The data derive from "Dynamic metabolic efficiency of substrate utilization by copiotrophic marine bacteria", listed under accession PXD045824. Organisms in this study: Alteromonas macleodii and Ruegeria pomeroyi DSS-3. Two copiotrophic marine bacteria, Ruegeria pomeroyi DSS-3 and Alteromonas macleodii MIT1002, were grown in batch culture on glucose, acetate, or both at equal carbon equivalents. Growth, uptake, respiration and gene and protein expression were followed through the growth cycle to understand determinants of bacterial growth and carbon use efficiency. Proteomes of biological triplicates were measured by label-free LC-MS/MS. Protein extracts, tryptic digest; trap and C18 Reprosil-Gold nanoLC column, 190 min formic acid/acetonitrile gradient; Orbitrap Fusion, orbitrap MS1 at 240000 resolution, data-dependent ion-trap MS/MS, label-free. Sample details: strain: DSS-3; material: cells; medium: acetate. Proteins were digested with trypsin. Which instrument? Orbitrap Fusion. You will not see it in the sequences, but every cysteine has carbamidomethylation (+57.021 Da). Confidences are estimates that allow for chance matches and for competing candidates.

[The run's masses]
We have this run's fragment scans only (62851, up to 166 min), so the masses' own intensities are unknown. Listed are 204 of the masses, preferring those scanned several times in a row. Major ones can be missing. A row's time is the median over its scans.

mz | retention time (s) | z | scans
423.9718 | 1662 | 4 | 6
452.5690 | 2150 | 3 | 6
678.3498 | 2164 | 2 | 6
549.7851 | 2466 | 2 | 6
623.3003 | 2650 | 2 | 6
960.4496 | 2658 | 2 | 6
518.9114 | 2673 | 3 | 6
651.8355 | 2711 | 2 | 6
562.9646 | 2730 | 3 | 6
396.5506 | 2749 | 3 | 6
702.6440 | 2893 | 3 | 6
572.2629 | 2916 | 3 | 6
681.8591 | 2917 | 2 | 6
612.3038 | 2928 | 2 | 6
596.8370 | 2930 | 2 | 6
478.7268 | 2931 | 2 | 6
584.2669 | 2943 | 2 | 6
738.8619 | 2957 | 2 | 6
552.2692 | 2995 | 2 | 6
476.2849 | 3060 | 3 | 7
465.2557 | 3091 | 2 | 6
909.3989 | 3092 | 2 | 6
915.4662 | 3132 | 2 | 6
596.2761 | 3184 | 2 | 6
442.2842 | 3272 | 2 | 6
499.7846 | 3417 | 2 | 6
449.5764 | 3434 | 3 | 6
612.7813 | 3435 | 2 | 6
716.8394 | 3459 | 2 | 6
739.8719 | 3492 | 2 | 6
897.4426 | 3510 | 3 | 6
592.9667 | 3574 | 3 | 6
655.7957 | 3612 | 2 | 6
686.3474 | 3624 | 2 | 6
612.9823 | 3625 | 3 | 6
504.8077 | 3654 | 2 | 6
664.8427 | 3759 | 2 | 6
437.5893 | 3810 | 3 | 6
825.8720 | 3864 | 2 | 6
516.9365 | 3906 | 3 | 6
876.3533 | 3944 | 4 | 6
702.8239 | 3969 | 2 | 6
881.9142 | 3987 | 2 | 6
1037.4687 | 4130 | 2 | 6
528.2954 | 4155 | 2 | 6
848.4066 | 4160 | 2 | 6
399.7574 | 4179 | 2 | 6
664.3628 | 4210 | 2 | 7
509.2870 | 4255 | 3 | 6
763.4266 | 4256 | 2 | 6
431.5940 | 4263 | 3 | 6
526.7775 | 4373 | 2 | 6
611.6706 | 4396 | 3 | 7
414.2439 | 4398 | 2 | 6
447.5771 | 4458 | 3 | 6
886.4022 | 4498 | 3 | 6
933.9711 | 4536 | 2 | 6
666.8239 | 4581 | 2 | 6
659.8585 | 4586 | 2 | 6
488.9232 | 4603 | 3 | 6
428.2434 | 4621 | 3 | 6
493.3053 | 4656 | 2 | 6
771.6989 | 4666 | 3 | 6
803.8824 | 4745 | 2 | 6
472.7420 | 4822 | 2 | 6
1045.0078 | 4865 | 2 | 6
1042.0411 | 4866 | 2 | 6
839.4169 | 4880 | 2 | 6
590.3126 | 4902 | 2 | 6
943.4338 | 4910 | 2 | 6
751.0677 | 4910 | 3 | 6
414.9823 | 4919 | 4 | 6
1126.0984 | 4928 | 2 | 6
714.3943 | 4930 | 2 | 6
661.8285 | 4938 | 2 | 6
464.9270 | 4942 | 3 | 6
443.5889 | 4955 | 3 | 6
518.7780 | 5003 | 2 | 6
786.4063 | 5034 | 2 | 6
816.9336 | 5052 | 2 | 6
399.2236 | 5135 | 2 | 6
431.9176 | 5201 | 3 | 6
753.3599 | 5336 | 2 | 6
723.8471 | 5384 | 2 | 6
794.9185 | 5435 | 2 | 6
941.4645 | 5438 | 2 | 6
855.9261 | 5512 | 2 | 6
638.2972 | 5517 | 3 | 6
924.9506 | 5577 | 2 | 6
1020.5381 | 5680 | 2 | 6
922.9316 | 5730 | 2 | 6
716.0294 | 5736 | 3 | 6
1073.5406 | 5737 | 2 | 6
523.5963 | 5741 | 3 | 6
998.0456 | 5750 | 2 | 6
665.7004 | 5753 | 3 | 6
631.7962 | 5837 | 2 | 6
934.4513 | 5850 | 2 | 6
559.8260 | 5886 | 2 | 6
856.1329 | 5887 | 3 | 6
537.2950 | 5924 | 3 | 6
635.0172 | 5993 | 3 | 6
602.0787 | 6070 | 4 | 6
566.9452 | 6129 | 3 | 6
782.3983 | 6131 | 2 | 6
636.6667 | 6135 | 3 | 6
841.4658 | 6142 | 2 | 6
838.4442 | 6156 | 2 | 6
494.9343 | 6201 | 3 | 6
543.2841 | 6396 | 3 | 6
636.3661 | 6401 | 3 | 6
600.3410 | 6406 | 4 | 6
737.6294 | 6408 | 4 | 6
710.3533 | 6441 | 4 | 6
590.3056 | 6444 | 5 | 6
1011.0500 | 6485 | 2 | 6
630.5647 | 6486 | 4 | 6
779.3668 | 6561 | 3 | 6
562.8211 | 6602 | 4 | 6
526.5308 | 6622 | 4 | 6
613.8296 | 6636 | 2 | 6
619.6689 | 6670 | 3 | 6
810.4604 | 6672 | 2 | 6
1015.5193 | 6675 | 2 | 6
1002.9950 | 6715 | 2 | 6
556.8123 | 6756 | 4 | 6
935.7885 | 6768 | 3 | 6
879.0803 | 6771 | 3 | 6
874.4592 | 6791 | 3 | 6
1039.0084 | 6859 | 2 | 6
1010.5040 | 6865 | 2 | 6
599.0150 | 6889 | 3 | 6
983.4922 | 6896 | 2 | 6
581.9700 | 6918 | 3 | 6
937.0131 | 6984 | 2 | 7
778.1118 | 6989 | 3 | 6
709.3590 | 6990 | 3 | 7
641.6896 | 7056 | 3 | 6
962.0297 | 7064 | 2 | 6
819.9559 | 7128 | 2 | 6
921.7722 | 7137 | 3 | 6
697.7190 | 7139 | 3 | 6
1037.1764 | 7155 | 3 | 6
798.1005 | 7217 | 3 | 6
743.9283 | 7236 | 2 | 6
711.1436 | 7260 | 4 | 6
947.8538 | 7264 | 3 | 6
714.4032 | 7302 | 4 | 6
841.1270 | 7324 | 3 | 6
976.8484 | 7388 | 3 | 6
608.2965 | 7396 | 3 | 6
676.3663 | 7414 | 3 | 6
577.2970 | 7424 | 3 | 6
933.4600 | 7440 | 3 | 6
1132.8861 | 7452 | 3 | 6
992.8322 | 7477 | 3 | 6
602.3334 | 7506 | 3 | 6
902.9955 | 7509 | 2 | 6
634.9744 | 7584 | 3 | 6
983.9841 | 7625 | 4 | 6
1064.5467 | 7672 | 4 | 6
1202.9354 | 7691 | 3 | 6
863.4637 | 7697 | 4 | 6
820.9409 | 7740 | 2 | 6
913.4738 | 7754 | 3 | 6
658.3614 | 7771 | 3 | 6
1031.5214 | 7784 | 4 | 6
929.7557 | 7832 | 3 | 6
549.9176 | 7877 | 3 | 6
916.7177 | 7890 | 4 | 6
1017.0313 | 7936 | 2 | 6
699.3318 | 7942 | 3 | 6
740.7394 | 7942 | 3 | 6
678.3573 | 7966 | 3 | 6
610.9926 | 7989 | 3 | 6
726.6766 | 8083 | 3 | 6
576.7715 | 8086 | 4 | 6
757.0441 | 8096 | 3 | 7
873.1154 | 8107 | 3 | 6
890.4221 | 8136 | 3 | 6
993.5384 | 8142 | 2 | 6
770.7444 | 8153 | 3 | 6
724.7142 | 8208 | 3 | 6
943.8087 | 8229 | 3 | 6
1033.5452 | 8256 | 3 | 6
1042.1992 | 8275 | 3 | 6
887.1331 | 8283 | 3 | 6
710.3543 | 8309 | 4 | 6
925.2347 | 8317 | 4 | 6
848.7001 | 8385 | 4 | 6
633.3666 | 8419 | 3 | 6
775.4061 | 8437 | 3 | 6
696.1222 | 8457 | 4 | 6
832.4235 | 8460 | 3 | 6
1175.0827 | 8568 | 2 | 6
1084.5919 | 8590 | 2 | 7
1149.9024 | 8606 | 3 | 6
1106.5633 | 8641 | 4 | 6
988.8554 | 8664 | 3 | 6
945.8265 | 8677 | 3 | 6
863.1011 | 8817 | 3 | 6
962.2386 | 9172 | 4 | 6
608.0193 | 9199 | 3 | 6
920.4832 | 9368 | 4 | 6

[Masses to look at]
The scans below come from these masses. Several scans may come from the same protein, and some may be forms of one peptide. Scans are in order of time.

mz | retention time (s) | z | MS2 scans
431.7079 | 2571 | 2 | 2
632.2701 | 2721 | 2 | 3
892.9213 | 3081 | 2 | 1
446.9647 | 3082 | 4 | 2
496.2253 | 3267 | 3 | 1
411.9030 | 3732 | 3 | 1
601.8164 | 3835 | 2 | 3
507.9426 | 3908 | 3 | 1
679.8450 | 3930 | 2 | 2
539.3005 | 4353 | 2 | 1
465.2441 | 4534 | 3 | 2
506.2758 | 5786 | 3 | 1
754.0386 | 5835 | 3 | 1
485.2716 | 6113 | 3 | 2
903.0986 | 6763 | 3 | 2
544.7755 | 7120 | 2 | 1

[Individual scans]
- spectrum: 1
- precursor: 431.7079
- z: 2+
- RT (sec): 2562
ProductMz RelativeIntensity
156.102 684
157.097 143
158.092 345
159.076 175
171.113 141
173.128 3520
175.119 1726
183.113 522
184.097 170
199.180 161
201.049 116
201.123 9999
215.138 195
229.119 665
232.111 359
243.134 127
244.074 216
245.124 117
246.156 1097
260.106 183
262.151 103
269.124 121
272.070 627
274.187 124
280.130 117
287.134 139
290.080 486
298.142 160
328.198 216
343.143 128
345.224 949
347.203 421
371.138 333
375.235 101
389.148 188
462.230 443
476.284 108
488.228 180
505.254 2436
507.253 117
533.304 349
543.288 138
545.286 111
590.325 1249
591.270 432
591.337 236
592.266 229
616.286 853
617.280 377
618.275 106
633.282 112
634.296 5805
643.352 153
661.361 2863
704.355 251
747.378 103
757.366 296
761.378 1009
Matches: {"DIECVAR": "confident, 99%"}
Fragment annotation:
- 158.092: y1-NH3
- 171.113: int VA
- 175.119: y1
- 201.123: a2
- 215.138: int IE-CO
- 229.119: b2
- 232.111: int CV-CO
- 243.134: int IE
- 246.156: y2
- 260.106: int CV
- 272.070: int EC-H2O
- 290.080: int EC
- 328.198: y3-NH3
- 345.224: y3
- 371.138: int ECV-H2O
- 389.148: int ECV
- 488.228: y4-NH3
- 505.254: y4
- 616.286: y5-H2O
- 634.296: y5
- 747.378: y6
Further peaks fit a co-eluting peptide: SLAGGTISR (2+, m/z 431.24): y2 262.151, y3 375.235, y4 476.284, y5 533.304, y6 590.325, y7 661.361

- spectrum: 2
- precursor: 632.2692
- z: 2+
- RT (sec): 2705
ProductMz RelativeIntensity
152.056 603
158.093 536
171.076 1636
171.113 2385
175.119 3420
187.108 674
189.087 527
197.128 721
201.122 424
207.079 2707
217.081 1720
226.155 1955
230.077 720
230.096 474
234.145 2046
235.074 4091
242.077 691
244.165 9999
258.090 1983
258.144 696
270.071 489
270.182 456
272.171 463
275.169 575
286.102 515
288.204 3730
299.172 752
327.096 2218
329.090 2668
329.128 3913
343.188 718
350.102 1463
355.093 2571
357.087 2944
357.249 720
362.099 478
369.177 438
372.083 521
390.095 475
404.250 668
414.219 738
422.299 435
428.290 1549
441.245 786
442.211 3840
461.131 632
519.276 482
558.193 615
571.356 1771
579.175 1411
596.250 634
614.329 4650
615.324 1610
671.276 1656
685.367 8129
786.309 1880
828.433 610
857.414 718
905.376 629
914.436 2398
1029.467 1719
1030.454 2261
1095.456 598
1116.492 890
Matches: {"M(ox)SDGGDPCALPK": "confident, 99%"}
Fragment annotation:
- 171.076: b2-CH4SO
- 207.079: a2
- 226.155: y2-H2O
- 230.077: int DGG
- 235.074: b2
- 244.165: y2
- 286.102: b3-CH4SO
- 329.128: int PCA
- 343.188: y6^2
- 350.102: b3
- 357.249: y3
- 428.290: y4
- 442.211: int PCAL
- 579.175: b6
- 685.367: y6
- 857.414: y8
- 914.436: y9
- 1029.467: y10
- 1116.492: y11

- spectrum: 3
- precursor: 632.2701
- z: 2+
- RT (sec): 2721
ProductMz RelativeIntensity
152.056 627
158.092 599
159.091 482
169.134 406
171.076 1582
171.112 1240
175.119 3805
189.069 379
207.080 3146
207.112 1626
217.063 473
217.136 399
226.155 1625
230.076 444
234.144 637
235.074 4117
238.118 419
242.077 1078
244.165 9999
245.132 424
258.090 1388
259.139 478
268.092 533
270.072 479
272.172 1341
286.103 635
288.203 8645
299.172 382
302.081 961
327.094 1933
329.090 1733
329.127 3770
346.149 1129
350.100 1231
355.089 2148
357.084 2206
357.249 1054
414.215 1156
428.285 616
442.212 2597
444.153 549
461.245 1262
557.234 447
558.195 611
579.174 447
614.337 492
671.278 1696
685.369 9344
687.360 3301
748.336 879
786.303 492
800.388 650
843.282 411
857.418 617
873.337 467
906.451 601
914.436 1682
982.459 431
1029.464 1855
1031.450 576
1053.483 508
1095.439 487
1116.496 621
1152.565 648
Same precursor as scan 2 and at about the same time. Recurring here: scan 2's y2, y3, y4, y6, y8, y9, y10 and y11.
Matches: {"M(ox)SDGGDPCALPK": "confident, 99%"}
Fragment annotation:
- 171.076: b2-CH4SO
- 207.080: a2
- 217.063: b2-H2O
- 226.155: y2-H2O
- 230.076: int DGG
- 235.074: b2
- 244.165: y2
- 286.103: b3-CH4SO
- 329.127: int PCA
- 350.100: b3
- 357.249: y3
- 428.285: y4
- 442.212: int PCAL
- 444.153: int DPCA
- 579.174: b6
- 685.369: y6
- 800.388: y7
- 857.418: y8
- 914.436: y9
- 1029.464: y10
- 1116.496: y11

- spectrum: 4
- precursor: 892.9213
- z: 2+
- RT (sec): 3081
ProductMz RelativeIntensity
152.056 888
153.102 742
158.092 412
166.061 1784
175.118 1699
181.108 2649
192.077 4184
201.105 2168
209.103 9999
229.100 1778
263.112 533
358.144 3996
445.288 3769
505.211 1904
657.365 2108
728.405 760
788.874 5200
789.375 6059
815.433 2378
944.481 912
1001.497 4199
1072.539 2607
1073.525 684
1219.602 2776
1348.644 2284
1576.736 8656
Matches: {"AHPMEFAGESAPDKAAR": "confident, 99%"}
Fragment annotation:
- 158.092: y1-NH3
- 175.118: y1
- 181.108: a2
- 201.105: int PM-CO
- 209.103: b2
- 229.100: int PM
- 358.144: int PME
- 445.288: y4
- 505.211: int PMEF
- 657.365: y6
- 728.405: y7
- 788.874: y15^2
- 789.375: y15^2+i
- 815.433: y8
- 944.481: y9
- 1001.497: y10
- 1072.539: y11
- 1219.602: y12
- 1348.644: y13
- 1576.736: y15

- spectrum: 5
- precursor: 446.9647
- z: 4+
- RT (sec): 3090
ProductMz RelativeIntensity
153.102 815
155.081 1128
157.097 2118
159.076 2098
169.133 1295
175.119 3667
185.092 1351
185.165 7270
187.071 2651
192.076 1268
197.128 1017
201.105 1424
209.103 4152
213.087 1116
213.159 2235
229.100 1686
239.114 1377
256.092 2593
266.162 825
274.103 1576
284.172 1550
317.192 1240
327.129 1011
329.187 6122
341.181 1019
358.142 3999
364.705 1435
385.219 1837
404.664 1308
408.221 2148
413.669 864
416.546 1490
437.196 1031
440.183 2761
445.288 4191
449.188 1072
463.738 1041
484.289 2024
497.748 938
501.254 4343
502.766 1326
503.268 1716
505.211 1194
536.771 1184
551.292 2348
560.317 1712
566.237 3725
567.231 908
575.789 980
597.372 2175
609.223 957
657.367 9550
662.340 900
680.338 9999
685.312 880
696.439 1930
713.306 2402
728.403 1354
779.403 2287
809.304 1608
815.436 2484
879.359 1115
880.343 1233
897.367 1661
Same neutral mass as scan 4, at another charge and at about the same time. Shared peaks include scan 4's b2, y1, y4, y6, y7 and y8.
Matches: {"AHPMEFAGESAPDKAAR": "confident, 99%"}
Fragment annotation:
- 175.119: y1
- 209.103: b2
- 256.092: int GES-H2O
- 274.103: int GES
- 317.192: y3
- 329.187: y6^2
- 341.181: int PDK
- 358.142: int PME
- 364.705: y7^2
- 408.221: y8^2
- 437.196: b4
- 445.288: y4
- 463.738: y9-H2O^2
- 501.254: y10^2
- 505.211: int PMEF
- 536.771: y11^2
- 560.317: y5
- 566.237: b5
- 657.367: y6
- 685.312: a6
- 713.306: b6
- 728.403: y7
- 815.436: y8

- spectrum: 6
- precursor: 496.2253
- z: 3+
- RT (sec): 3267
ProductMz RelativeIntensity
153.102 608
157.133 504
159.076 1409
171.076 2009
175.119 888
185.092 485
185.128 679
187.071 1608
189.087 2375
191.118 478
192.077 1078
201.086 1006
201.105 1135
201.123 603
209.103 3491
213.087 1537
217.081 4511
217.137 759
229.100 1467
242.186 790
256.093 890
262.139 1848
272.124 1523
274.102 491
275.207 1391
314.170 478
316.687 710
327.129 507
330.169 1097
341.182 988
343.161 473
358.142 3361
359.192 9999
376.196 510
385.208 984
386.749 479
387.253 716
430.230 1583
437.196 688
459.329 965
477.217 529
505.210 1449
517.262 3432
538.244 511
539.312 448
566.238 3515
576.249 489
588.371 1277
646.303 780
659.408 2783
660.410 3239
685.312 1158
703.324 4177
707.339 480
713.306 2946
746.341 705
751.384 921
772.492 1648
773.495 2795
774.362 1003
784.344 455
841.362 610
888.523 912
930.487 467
Relative to scan 4, the neutral mass is about 298.17 Da lighter. The peaks in common include scan 4's b2. Shifted by that mass: that scan's y6 to 359.192 (y3 here), y7 to 430.230 (y4 here), y8 to 517.262 (y5 here), y9 to 646.303 (y6 here), y10 to 703.324 (y7 here).
Matches: {"AHPMEFAGESAPDK": "confident, 99%"}
Fragment annotation:
- 209.103: b2
- 256.093: int GES-H2O
- 262.139: y2
- 274.102: int GES
- 341.182: y3-H2O
- 343.161: y7-H2O^2
- 358.142: int PME
- 359.192: y3
- 430.230: y4
- 437.196: b4
- 505.210: int PMEF
- 517.262: y5
- 538.244: a5
- 566.238: b5
- 576.249: int PMEFA
- 646.303: y6
- 685.312: y7-H2O
- 703.324: y7
- 713.306: b6
- 774.362: y8
- 784.344: b7
- 841.362: b8
Further peaks fit a co-eluting peptide: TDLAEALKK (2+, m/z 494.79): b2 217.081, y2 275.207, y4 459.329, y5 588.371, y6 659.408, y7 772.492

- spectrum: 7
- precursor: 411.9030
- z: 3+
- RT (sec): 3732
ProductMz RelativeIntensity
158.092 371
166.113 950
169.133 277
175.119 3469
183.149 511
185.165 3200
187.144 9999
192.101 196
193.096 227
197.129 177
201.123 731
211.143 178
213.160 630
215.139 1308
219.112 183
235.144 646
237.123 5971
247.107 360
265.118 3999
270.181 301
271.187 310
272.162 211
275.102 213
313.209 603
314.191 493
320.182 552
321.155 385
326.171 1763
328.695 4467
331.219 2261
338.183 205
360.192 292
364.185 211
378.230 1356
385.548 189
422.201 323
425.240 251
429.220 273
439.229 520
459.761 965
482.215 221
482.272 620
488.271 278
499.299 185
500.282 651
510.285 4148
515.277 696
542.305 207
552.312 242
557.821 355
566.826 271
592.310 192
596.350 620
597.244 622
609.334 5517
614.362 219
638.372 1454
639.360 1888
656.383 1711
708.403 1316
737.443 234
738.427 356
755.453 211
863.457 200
Matches: {"TLTYVPIDRR": "confident, 99%"}
Fragment annotation:
- 158.092: y1-NH3
- 166.113: y2^2
- 175.119: y1
- 183.149: int PI-CO
- 187.144: a2
- 197.129: b2-H2O
- 211.143: int PI
- 215.139: b2
- 237.123: int TY-CO
- 247.107: int TY-H2O
- 265.118: int TY
- 313.209: y2-H2O
- 314.191: y2-NH3
- 320.182: y5-NH3^2
- 326.171: int PID
- 328.695: y5^2
- 331.219: y2
- 360.192: int YVP
- 364.185: int TYV
- 378.230: y6^2
- 425.240: int VPID
- 429.220: y3-NH3
- 459.761: y7^2
- 482.272: int PIDR
- 510.285: y8^2
- 542.305: y4-NH3
- 557.821: y9-H2O^2
- 566.826: y9^2
- 638.372: y5-H2O
- 639.360: y5-NH3
- 656.383: y5
- 737.443: y6-H2O
- 738.427: y6-NH3
- 755.453: y6
Further peaks fit a co-eluting peptide: IVGITYR (2+, m/z 411.25): b2 213.160, b3 270.181, y2 338.183, y3 439.229, y4 552.312, y5 609.334, y6 708.403

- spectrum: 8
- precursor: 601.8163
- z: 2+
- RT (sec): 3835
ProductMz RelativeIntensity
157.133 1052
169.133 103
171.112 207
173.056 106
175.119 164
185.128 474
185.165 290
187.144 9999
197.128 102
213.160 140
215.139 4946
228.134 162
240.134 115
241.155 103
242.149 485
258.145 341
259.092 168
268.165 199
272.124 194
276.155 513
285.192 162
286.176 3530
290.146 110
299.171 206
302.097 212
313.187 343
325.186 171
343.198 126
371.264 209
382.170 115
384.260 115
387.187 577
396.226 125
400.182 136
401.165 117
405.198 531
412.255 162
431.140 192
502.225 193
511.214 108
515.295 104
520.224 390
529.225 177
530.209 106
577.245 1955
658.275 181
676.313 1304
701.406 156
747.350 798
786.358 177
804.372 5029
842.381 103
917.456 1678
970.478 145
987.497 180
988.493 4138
Matches: {"TIAIGAVGDEEK": "confident, 99%"}
Fragment annotation:
- 157.133: int IA-CO
- 171.112: int IG
- 173.056: int GD
- 185.128: int IA
- 187.144: a2
- 197.128: b2-H2O
- 215.139: b2
- 228.134: int GAV
- 242.149: int AIG
- 258.145: y2-H2O
- 259.092: int EE
- 268.165: b3-H2O
- 272.124: int VGD
- 276.155: y2
- 286.176: b3
- 302.097: int GDE
- 313.187: int AIGA
- 387.187: y3-H2O
- 401.165: int VGDE
- 405.198: y3
- 431.140: int GDEE
- 520.224: y4
- 577.245: y5
- 676.313: y6
- 747.350: y7
- 786.358: y8-H2O
- 804.372: y8
- 917.456: y9
- 970.478: y10-H2O
- 988.493: y10

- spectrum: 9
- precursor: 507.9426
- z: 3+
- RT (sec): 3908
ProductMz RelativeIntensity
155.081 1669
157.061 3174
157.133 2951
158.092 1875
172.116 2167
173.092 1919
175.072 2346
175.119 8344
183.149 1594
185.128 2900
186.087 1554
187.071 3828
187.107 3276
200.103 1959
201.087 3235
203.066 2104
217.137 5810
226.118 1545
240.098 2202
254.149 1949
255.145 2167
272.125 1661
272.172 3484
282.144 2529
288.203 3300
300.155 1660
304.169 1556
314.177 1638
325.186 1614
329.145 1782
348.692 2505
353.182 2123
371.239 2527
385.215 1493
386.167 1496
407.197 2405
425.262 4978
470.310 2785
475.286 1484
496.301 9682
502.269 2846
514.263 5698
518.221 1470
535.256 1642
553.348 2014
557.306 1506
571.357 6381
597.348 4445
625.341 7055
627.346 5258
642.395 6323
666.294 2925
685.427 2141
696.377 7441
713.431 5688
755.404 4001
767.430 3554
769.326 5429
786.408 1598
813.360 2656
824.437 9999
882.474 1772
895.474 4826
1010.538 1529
Matches: {"KNAAEIAGAAEAHLR": "confident, 99%"}
Fragment annotation:
- 157.133: int IA-CO
- 158.092: y1-NH3
- 173.092: int AE-CO
- 175.119: y1
- 185.128: int IA
- 186.087: int NA
- 200.103: int AGA
- 201.087: int AE
- 226.118: b2-NH3
- 272.125: int AAE
- 288.203: y2
- 304.169: y5-H2O^2
- 329.145: int GAAE
- 348.692: y6^2
- 385.215: b4
- 386.167: int NAAE
- 425.262: y3
- 496.301: y4
- 502.269: precursor-NH3^3
- 514.263: b5
- 625.341: y5
- 627.346: b6
- 696.377: y6
- 755.404: b8
- 824.437: y8
- 895.474: y9

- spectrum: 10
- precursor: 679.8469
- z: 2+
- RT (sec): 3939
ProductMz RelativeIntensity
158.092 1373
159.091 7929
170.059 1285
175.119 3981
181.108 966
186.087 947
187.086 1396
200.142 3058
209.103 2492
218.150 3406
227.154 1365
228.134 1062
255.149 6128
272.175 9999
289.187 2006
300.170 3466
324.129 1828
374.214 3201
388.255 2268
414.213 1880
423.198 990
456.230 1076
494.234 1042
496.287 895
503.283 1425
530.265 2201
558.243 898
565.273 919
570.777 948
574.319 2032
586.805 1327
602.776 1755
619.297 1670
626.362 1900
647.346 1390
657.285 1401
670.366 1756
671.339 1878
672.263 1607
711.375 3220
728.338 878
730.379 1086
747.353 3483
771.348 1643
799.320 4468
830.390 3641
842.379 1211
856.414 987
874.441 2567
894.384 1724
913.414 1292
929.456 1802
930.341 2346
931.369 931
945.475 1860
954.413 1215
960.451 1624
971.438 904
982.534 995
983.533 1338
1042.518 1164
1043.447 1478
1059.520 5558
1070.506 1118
Matches: {"WLNAYHADVAAK": "confident, 99%"}
Fragment annotation:
- 158.092: int NA-CO
- 159.091: W immonium
- 181.108: int HA-CO
- 186.087: int NA
- 209.103: int HA
- 218.150: y2
- 228.134: int LN
- 272.175: a2
- 289.187: y3
- 300.170: b2
- 324.129: int HAD
- 388.255: y4
- 414.213: b3
- 423.198: int HADV
- 503.283: y5
- 530.265: y10^2
- 574.319: y6
- 586.805: y11^2
- 671.339: precursor-NH3^2
- 711.375: y7
- 856.414: b7
- 874.441: y8
- 945.475: y9
- 954.413: b8-NH3
- 971.438: b8
- 1059.520: y10
- 1070.506: b9
Further peaks fit a co-eluting peptide: RAGIIDQIDAQR (2+, m/z 678.37): y1 175.119, y3 374.214, b6 626.362, y6 730.379, b9 982.534

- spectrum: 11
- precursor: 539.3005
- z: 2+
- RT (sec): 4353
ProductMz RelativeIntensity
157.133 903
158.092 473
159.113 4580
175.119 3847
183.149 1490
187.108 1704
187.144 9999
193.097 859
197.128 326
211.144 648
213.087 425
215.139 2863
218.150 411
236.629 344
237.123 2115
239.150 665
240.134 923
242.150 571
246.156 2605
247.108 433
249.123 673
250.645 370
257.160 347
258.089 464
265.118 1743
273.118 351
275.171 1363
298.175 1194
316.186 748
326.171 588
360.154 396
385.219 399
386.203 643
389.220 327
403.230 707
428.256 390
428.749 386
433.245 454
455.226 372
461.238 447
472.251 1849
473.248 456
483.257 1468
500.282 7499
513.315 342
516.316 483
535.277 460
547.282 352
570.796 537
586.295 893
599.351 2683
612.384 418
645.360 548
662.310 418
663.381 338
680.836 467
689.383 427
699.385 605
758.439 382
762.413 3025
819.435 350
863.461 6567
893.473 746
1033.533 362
Relative to scan 7, the neutral mass is about 156.10 Da lighter. Shared peaks include scan 7's b2 and y1. Moved by the same mass, divided by the ion's charge: scan 7's y5 to 500.282 (y4 here), y5^2 to 250.645 (y4^2 here), y6 to 599.351 (y5 here).
Matches: {"TLTYVPIDR": "confident, 99%"}
Fragment annotation:
- 158.092: y1-NH3
- 175.119: y1
- 183.149: int PI-CO
- 187.144: a2
- 197.128: b2-H2O
- 211.144: int PI
- 215.139: b2
- 237.123: int TY-CO
- 247.108: int TY-H2O
- 250.645: y4^2
- 265.118: int TY
- 273.118: y2-NH3
- 298.175: b3-H2O
- 316.186: b3
- 326.171: int PID
- 385.219: y3-H2O
- 386.203: y3-NH3
- 403.230: y3
- 461.238: b4-H2O
- 483.257: y4-NH3
- 500.282: y4
- 599.351: y5
- 762.413: y6
- 863.461: y7

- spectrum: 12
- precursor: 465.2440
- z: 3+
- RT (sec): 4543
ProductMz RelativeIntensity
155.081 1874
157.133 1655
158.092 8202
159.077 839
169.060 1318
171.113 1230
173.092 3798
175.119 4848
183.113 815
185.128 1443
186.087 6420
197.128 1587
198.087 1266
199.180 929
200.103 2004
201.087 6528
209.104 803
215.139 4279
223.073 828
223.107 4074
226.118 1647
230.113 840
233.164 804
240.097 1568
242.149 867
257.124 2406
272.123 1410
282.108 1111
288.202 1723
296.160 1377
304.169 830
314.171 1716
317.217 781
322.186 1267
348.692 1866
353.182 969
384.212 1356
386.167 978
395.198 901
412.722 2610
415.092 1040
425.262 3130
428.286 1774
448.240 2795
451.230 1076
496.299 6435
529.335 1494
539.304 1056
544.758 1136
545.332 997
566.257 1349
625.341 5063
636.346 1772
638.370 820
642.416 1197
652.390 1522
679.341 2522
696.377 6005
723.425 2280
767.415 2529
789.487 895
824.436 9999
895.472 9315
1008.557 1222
Compared with scan 9, this peptide measures about 128.10 Da lighter. Recurring here: scan 9's y2, y3, y4, y5, y6, y6^2, y8 and y9. Moved by the same mass: scan 9's b4 to 257.124 (b3 here), b5 to 386.167 (b4 here).
Matches: {"NAAEIAGAAEAHLR": "confident, 99%"}
Fragment annotation:
- 157.133: int IA-CO
- 158.092: a2
- 169.060: b2-NH3
- 173.092: int AE-CO
- 175.119: y1
- 185.128: int IA
- 186.087: b2
- 200.103: int AGA
- 201.087: int AE
- 209.104: int AH
- 240.097: b3-NH3
- 242.149: int IAG
- 257.124: b3
- 272.123: int AAE
- 288.202: y2
- 296.160: int AEI-H2O
- 304.169: y5-H2O^2
- 314.171: int AEI
- 322.186: int AHL
- 348.692: y6^2
- 384.212: y7^2
- 386.167: b4
- 412.722: y8^2
- 425.262: y3
- 448.240: y9^2
- 451.230: int EAHL
- 496.299: y4
- 544.758: b12-H2O^2
- 625.341: y5
- 696.377: y6
- 767.415: y7
- 824.436: y8
- 895.472: y9
- 1008.557: y10

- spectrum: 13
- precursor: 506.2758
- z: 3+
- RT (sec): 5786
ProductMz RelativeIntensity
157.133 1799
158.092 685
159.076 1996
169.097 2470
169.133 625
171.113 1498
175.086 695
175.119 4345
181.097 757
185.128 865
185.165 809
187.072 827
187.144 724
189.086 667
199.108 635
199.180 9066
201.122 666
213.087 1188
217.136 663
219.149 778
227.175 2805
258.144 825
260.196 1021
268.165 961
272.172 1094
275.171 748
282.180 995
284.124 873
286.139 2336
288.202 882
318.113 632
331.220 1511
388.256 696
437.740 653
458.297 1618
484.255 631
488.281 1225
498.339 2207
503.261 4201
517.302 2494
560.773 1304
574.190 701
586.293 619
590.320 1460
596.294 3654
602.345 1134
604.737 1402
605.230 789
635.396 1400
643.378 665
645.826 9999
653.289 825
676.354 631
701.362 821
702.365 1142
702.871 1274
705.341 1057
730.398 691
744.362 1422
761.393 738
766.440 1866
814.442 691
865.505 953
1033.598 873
Matches: {"LIVADMLTAEERR": "confident, 99%"}
Fragment annotation:
- 158.092: y1-NH3
- 171.113: int VA
- 175.119: y1
- 187.072: int AD
- 199.180: a2
- 227.175: b2
- 286.139: int VAD
- 318.113: int ADM
- 331.220: y2
- 437.740: y7^2
- 503.261: y8^2
- 560.773: y9^2
- 596.294: y10^2
- 645.826: y11^2
- 702.365: y12^2
- 702.871: y12^2+i
- 744.362: y6-NH3
- 761.393: y6
Further peaks fit a co-eluting peptide: TGVLDPAVMHPLLR (3+, m/z 506.95): b2 159.076, b3 258.144, y2 288.202, y4 498.339, y5 635.396, y6 766.440, y7 865.505, y9 1033.598

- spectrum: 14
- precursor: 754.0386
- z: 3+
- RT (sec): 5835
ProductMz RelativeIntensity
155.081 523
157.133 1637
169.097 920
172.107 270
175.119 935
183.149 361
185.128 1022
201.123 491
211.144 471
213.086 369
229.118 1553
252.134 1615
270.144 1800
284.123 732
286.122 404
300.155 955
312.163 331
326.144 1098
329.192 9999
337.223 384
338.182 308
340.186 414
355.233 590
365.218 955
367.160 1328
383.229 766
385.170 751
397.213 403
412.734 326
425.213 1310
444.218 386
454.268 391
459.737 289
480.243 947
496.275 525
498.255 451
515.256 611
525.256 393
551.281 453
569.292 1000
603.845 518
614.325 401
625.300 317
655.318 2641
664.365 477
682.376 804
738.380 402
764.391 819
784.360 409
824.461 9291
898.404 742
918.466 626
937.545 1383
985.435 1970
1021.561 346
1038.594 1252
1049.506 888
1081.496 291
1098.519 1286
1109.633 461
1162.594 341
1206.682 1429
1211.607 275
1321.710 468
Matches: {"TSHVPLEPGMILSNEPGYYR": "confident, 99%"}
Fragment annotation:
- 175.119: y1
- 284.123: int EPG
- 286.122: int PGM
- 326.144: b3
- 338.182: y2
- 340.186: int PLE
- 425.213: b4
- 459.737: b9^2
- 525.256: b10^2
- 625.300: int PLEPGM
- 655.318: y5
- 764.391: b7
- 784.360: y6
- 898.404: y7
- 918.466: b9
- 985.435: y8
- 1049.506: b10
- 1081.496: y9-NH3
- 1098.519: y9
- 1162.594: b11
- 1211.607: y10
Further peaks fit a co-eluting peptide: AIDPATLPLVADPGR (2+, m/z 753.42): b2 185.128, b3 300.155, y3 329.192, y4 444.218, y5 515.256, b6 569.292, y6 614.325, b7 682.376, y8 824.461, y9 937.545, y10 1038.594, y11 1109.633, y12 1206.682, y13 1321.710

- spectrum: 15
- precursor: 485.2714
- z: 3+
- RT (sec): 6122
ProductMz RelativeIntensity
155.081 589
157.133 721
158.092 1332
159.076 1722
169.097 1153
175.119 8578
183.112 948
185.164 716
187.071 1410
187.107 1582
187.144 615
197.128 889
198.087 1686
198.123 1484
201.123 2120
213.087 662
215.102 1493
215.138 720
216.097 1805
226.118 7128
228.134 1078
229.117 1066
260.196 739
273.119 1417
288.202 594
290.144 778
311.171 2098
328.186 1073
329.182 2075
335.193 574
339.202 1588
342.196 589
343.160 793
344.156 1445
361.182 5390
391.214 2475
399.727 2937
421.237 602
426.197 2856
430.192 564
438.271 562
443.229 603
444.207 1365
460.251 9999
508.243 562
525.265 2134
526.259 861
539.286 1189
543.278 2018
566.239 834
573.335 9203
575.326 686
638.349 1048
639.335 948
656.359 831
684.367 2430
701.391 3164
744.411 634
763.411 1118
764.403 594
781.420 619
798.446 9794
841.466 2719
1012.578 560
Matches: {"VDLNTLPQIVADR": "confident, 99%"}
Fragment annotation:
- 158.092: y1-NH3
- 159.076: int AD-CO
- 175.119: y1
- 187.071: int AD
- 187.107: a2
- 187.144: int TL-CO
- 197.128: int TL-H2O
- 198.087: int NT-H2O
- 198.123: int PQ-CO
- 201.123: int DL-CO
- 215.102: b2
- 215.138: int TL
- 216.097: int NT
- 226.118: int PQ
- 228.134: int LN
- 229.117: int DL
- 273.119: y2-NH3
- 290.144: y2
- 311.171: int LNT-H2O
- 328.186: b3
- 329.182: int LNT
- 339.202: int LPQ
- 342.196: y6-H2O^2
- 343.160: int DLN
- 344.156: y3-NH3
- 361.182: y3
- 391.214: y7-NH3^2
- 399.727: y7^2
- 438.271: int PQIV
- 443.229: y4-NH3
- 444.207: int DLNT
- 460.251: y4
- 525.265: b5-H2O
- 543.278: b5
- 573.335: y5
- 638.349: b6-H2O
- 639.335: b6-NH3
- 656.359: b6
- 684.367: y6-NH3
- 701.391: y6
- 781.420: y7-NH3
- 798.446: y7
- 1012.578: y9

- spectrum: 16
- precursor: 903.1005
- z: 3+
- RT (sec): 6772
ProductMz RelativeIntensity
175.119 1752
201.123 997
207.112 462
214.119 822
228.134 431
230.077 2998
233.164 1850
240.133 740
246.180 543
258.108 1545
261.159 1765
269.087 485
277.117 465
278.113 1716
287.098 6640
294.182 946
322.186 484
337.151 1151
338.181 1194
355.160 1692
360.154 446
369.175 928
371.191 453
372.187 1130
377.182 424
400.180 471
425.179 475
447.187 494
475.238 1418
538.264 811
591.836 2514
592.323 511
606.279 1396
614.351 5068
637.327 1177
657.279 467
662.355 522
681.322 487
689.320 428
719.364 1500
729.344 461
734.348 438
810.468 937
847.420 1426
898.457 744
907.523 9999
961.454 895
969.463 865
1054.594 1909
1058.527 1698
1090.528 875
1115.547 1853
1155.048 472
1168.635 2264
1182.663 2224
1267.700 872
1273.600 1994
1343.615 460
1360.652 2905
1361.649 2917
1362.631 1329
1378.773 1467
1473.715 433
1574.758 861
Matches: {"DNGLQEISFETISGTGPNGAIMHYR": "confident, 99%"}
Fragment annotation:
- 175.119: y1
- 230.077: b2
- 269.087: b3-H2O
- 287.098: b3
- 338.181: y2
- 371.191: int LQE
- 372.187: a4
- 400.180: b4
- 475.238: y3
- 606.279: y4
- 657.279: b6
- 719.364: y5
- 847.420: y7
- 961.454: y8
- 969.463: y18^2
- 1058.527: y9
- 1090.528: y20^2
- 1115.547: y10
- 1273.600: y12
- 1343.615: y13-NH3
- 1360.652: y13
- 1361.649: y13+i
- 1473.715: y14
- 1574.758: y15

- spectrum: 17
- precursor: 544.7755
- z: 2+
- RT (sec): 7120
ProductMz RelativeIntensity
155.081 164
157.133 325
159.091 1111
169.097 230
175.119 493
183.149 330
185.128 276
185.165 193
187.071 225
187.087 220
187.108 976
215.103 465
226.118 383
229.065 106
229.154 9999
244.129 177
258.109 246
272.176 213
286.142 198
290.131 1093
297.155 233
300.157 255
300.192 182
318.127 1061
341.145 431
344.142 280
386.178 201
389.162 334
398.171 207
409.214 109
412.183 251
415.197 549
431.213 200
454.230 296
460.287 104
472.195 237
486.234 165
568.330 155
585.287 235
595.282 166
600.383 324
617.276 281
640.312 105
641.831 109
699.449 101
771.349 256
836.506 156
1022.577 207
Matches: {"MWLDAATAPL": "confident, 99%"}
Fragment annotation:
- 159.091: W immonium
- 169.097: int AP
- 187.071: int DA
- 226.118: int AAT-H2O
- 229.154: y2
- 244.129: int AAT
- 258.109: int DAA
- 290.131: a2
- 300.157: int LDA
- 300.192: y3
- 318.127: b2
- 415.197: int WLD
- 431.213: b3
- 486.234: int WLDA
- 617.276: b5
- 771.349: b7-H2O

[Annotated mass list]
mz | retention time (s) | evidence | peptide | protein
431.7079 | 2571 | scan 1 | DIECVAR | Metallopeptidase, family M24 (Q5LPJ1)
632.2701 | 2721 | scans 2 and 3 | M(ox)SDGGDPCALPK | Metallopeptidase, family M24 (Q5LPJ1)
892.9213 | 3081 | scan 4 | AHPMEFAGESAPDKAAR | Metallopeptidase, family M24 (Q5LPJ1)
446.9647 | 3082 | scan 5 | AHPMEFAGESAPDKAAR | Metallopeptidase, family M24 (Q5LPJ1)
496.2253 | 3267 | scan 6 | AHPMEFAGESAPDK | Metallopeptidase, family M24 (Q5LPJ1)
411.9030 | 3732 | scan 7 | TLTYVPIDRR | Metallopeptidase, family M24 (Q5LPJ1)
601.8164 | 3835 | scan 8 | TIAIGAVGDEEK | Metallopeptidase, family M24 (Q5LPJ1)
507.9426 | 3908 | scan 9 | KNAAEIAGAAEAHLR | Metallopeptidase, family M24 (Q5LPJ1)
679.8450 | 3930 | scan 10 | WLNAYHADVAAK | Metallopeptidase, family M24 (Q5LPJ1)
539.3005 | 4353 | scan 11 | TLTYVPIDR | Metallopeptidase, family M24 (Q5LPJ1)
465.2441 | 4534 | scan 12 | NAAEIAGAAEAHLR | Metallopeptidase, family M24 (Q5LPJ1)
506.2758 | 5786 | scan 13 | LIVADMLTAEERR | Metallopeptidase, family M24 (Q5LPJ1)
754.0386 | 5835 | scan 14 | TSHVPLEPGMILSNEPGYYR | Metallopeptidase, family M24 (Q5LPJ1)
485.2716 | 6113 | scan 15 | VDLNTLPQIVADR | Metallopeptidase, family M24 (Q5LPJ1)
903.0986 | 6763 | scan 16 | DNGLQEISFETISGTGPNGAIMHYR | Metallopeptidase, family M24 (Q5LPJ1)
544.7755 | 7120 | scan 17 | MWLDAATAPL | Metallopeptidase, family M24 (Q5LPJ1)

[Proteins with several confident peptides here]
- Scans 1, 2, 3, 4, 5, 6, 7, 8, 9, 10, 11, 12, 13, 14, 15, 16 and 17: 15 peptides of Metallopeptidase, family M24 (SPO2857, Q5LPJ1). These scans cover residues 167-183, 274-286, 291-302, 305-319, 355-379, 412-423, 449-455, 489-508, 542-576 and 587-596 of its 596 residues.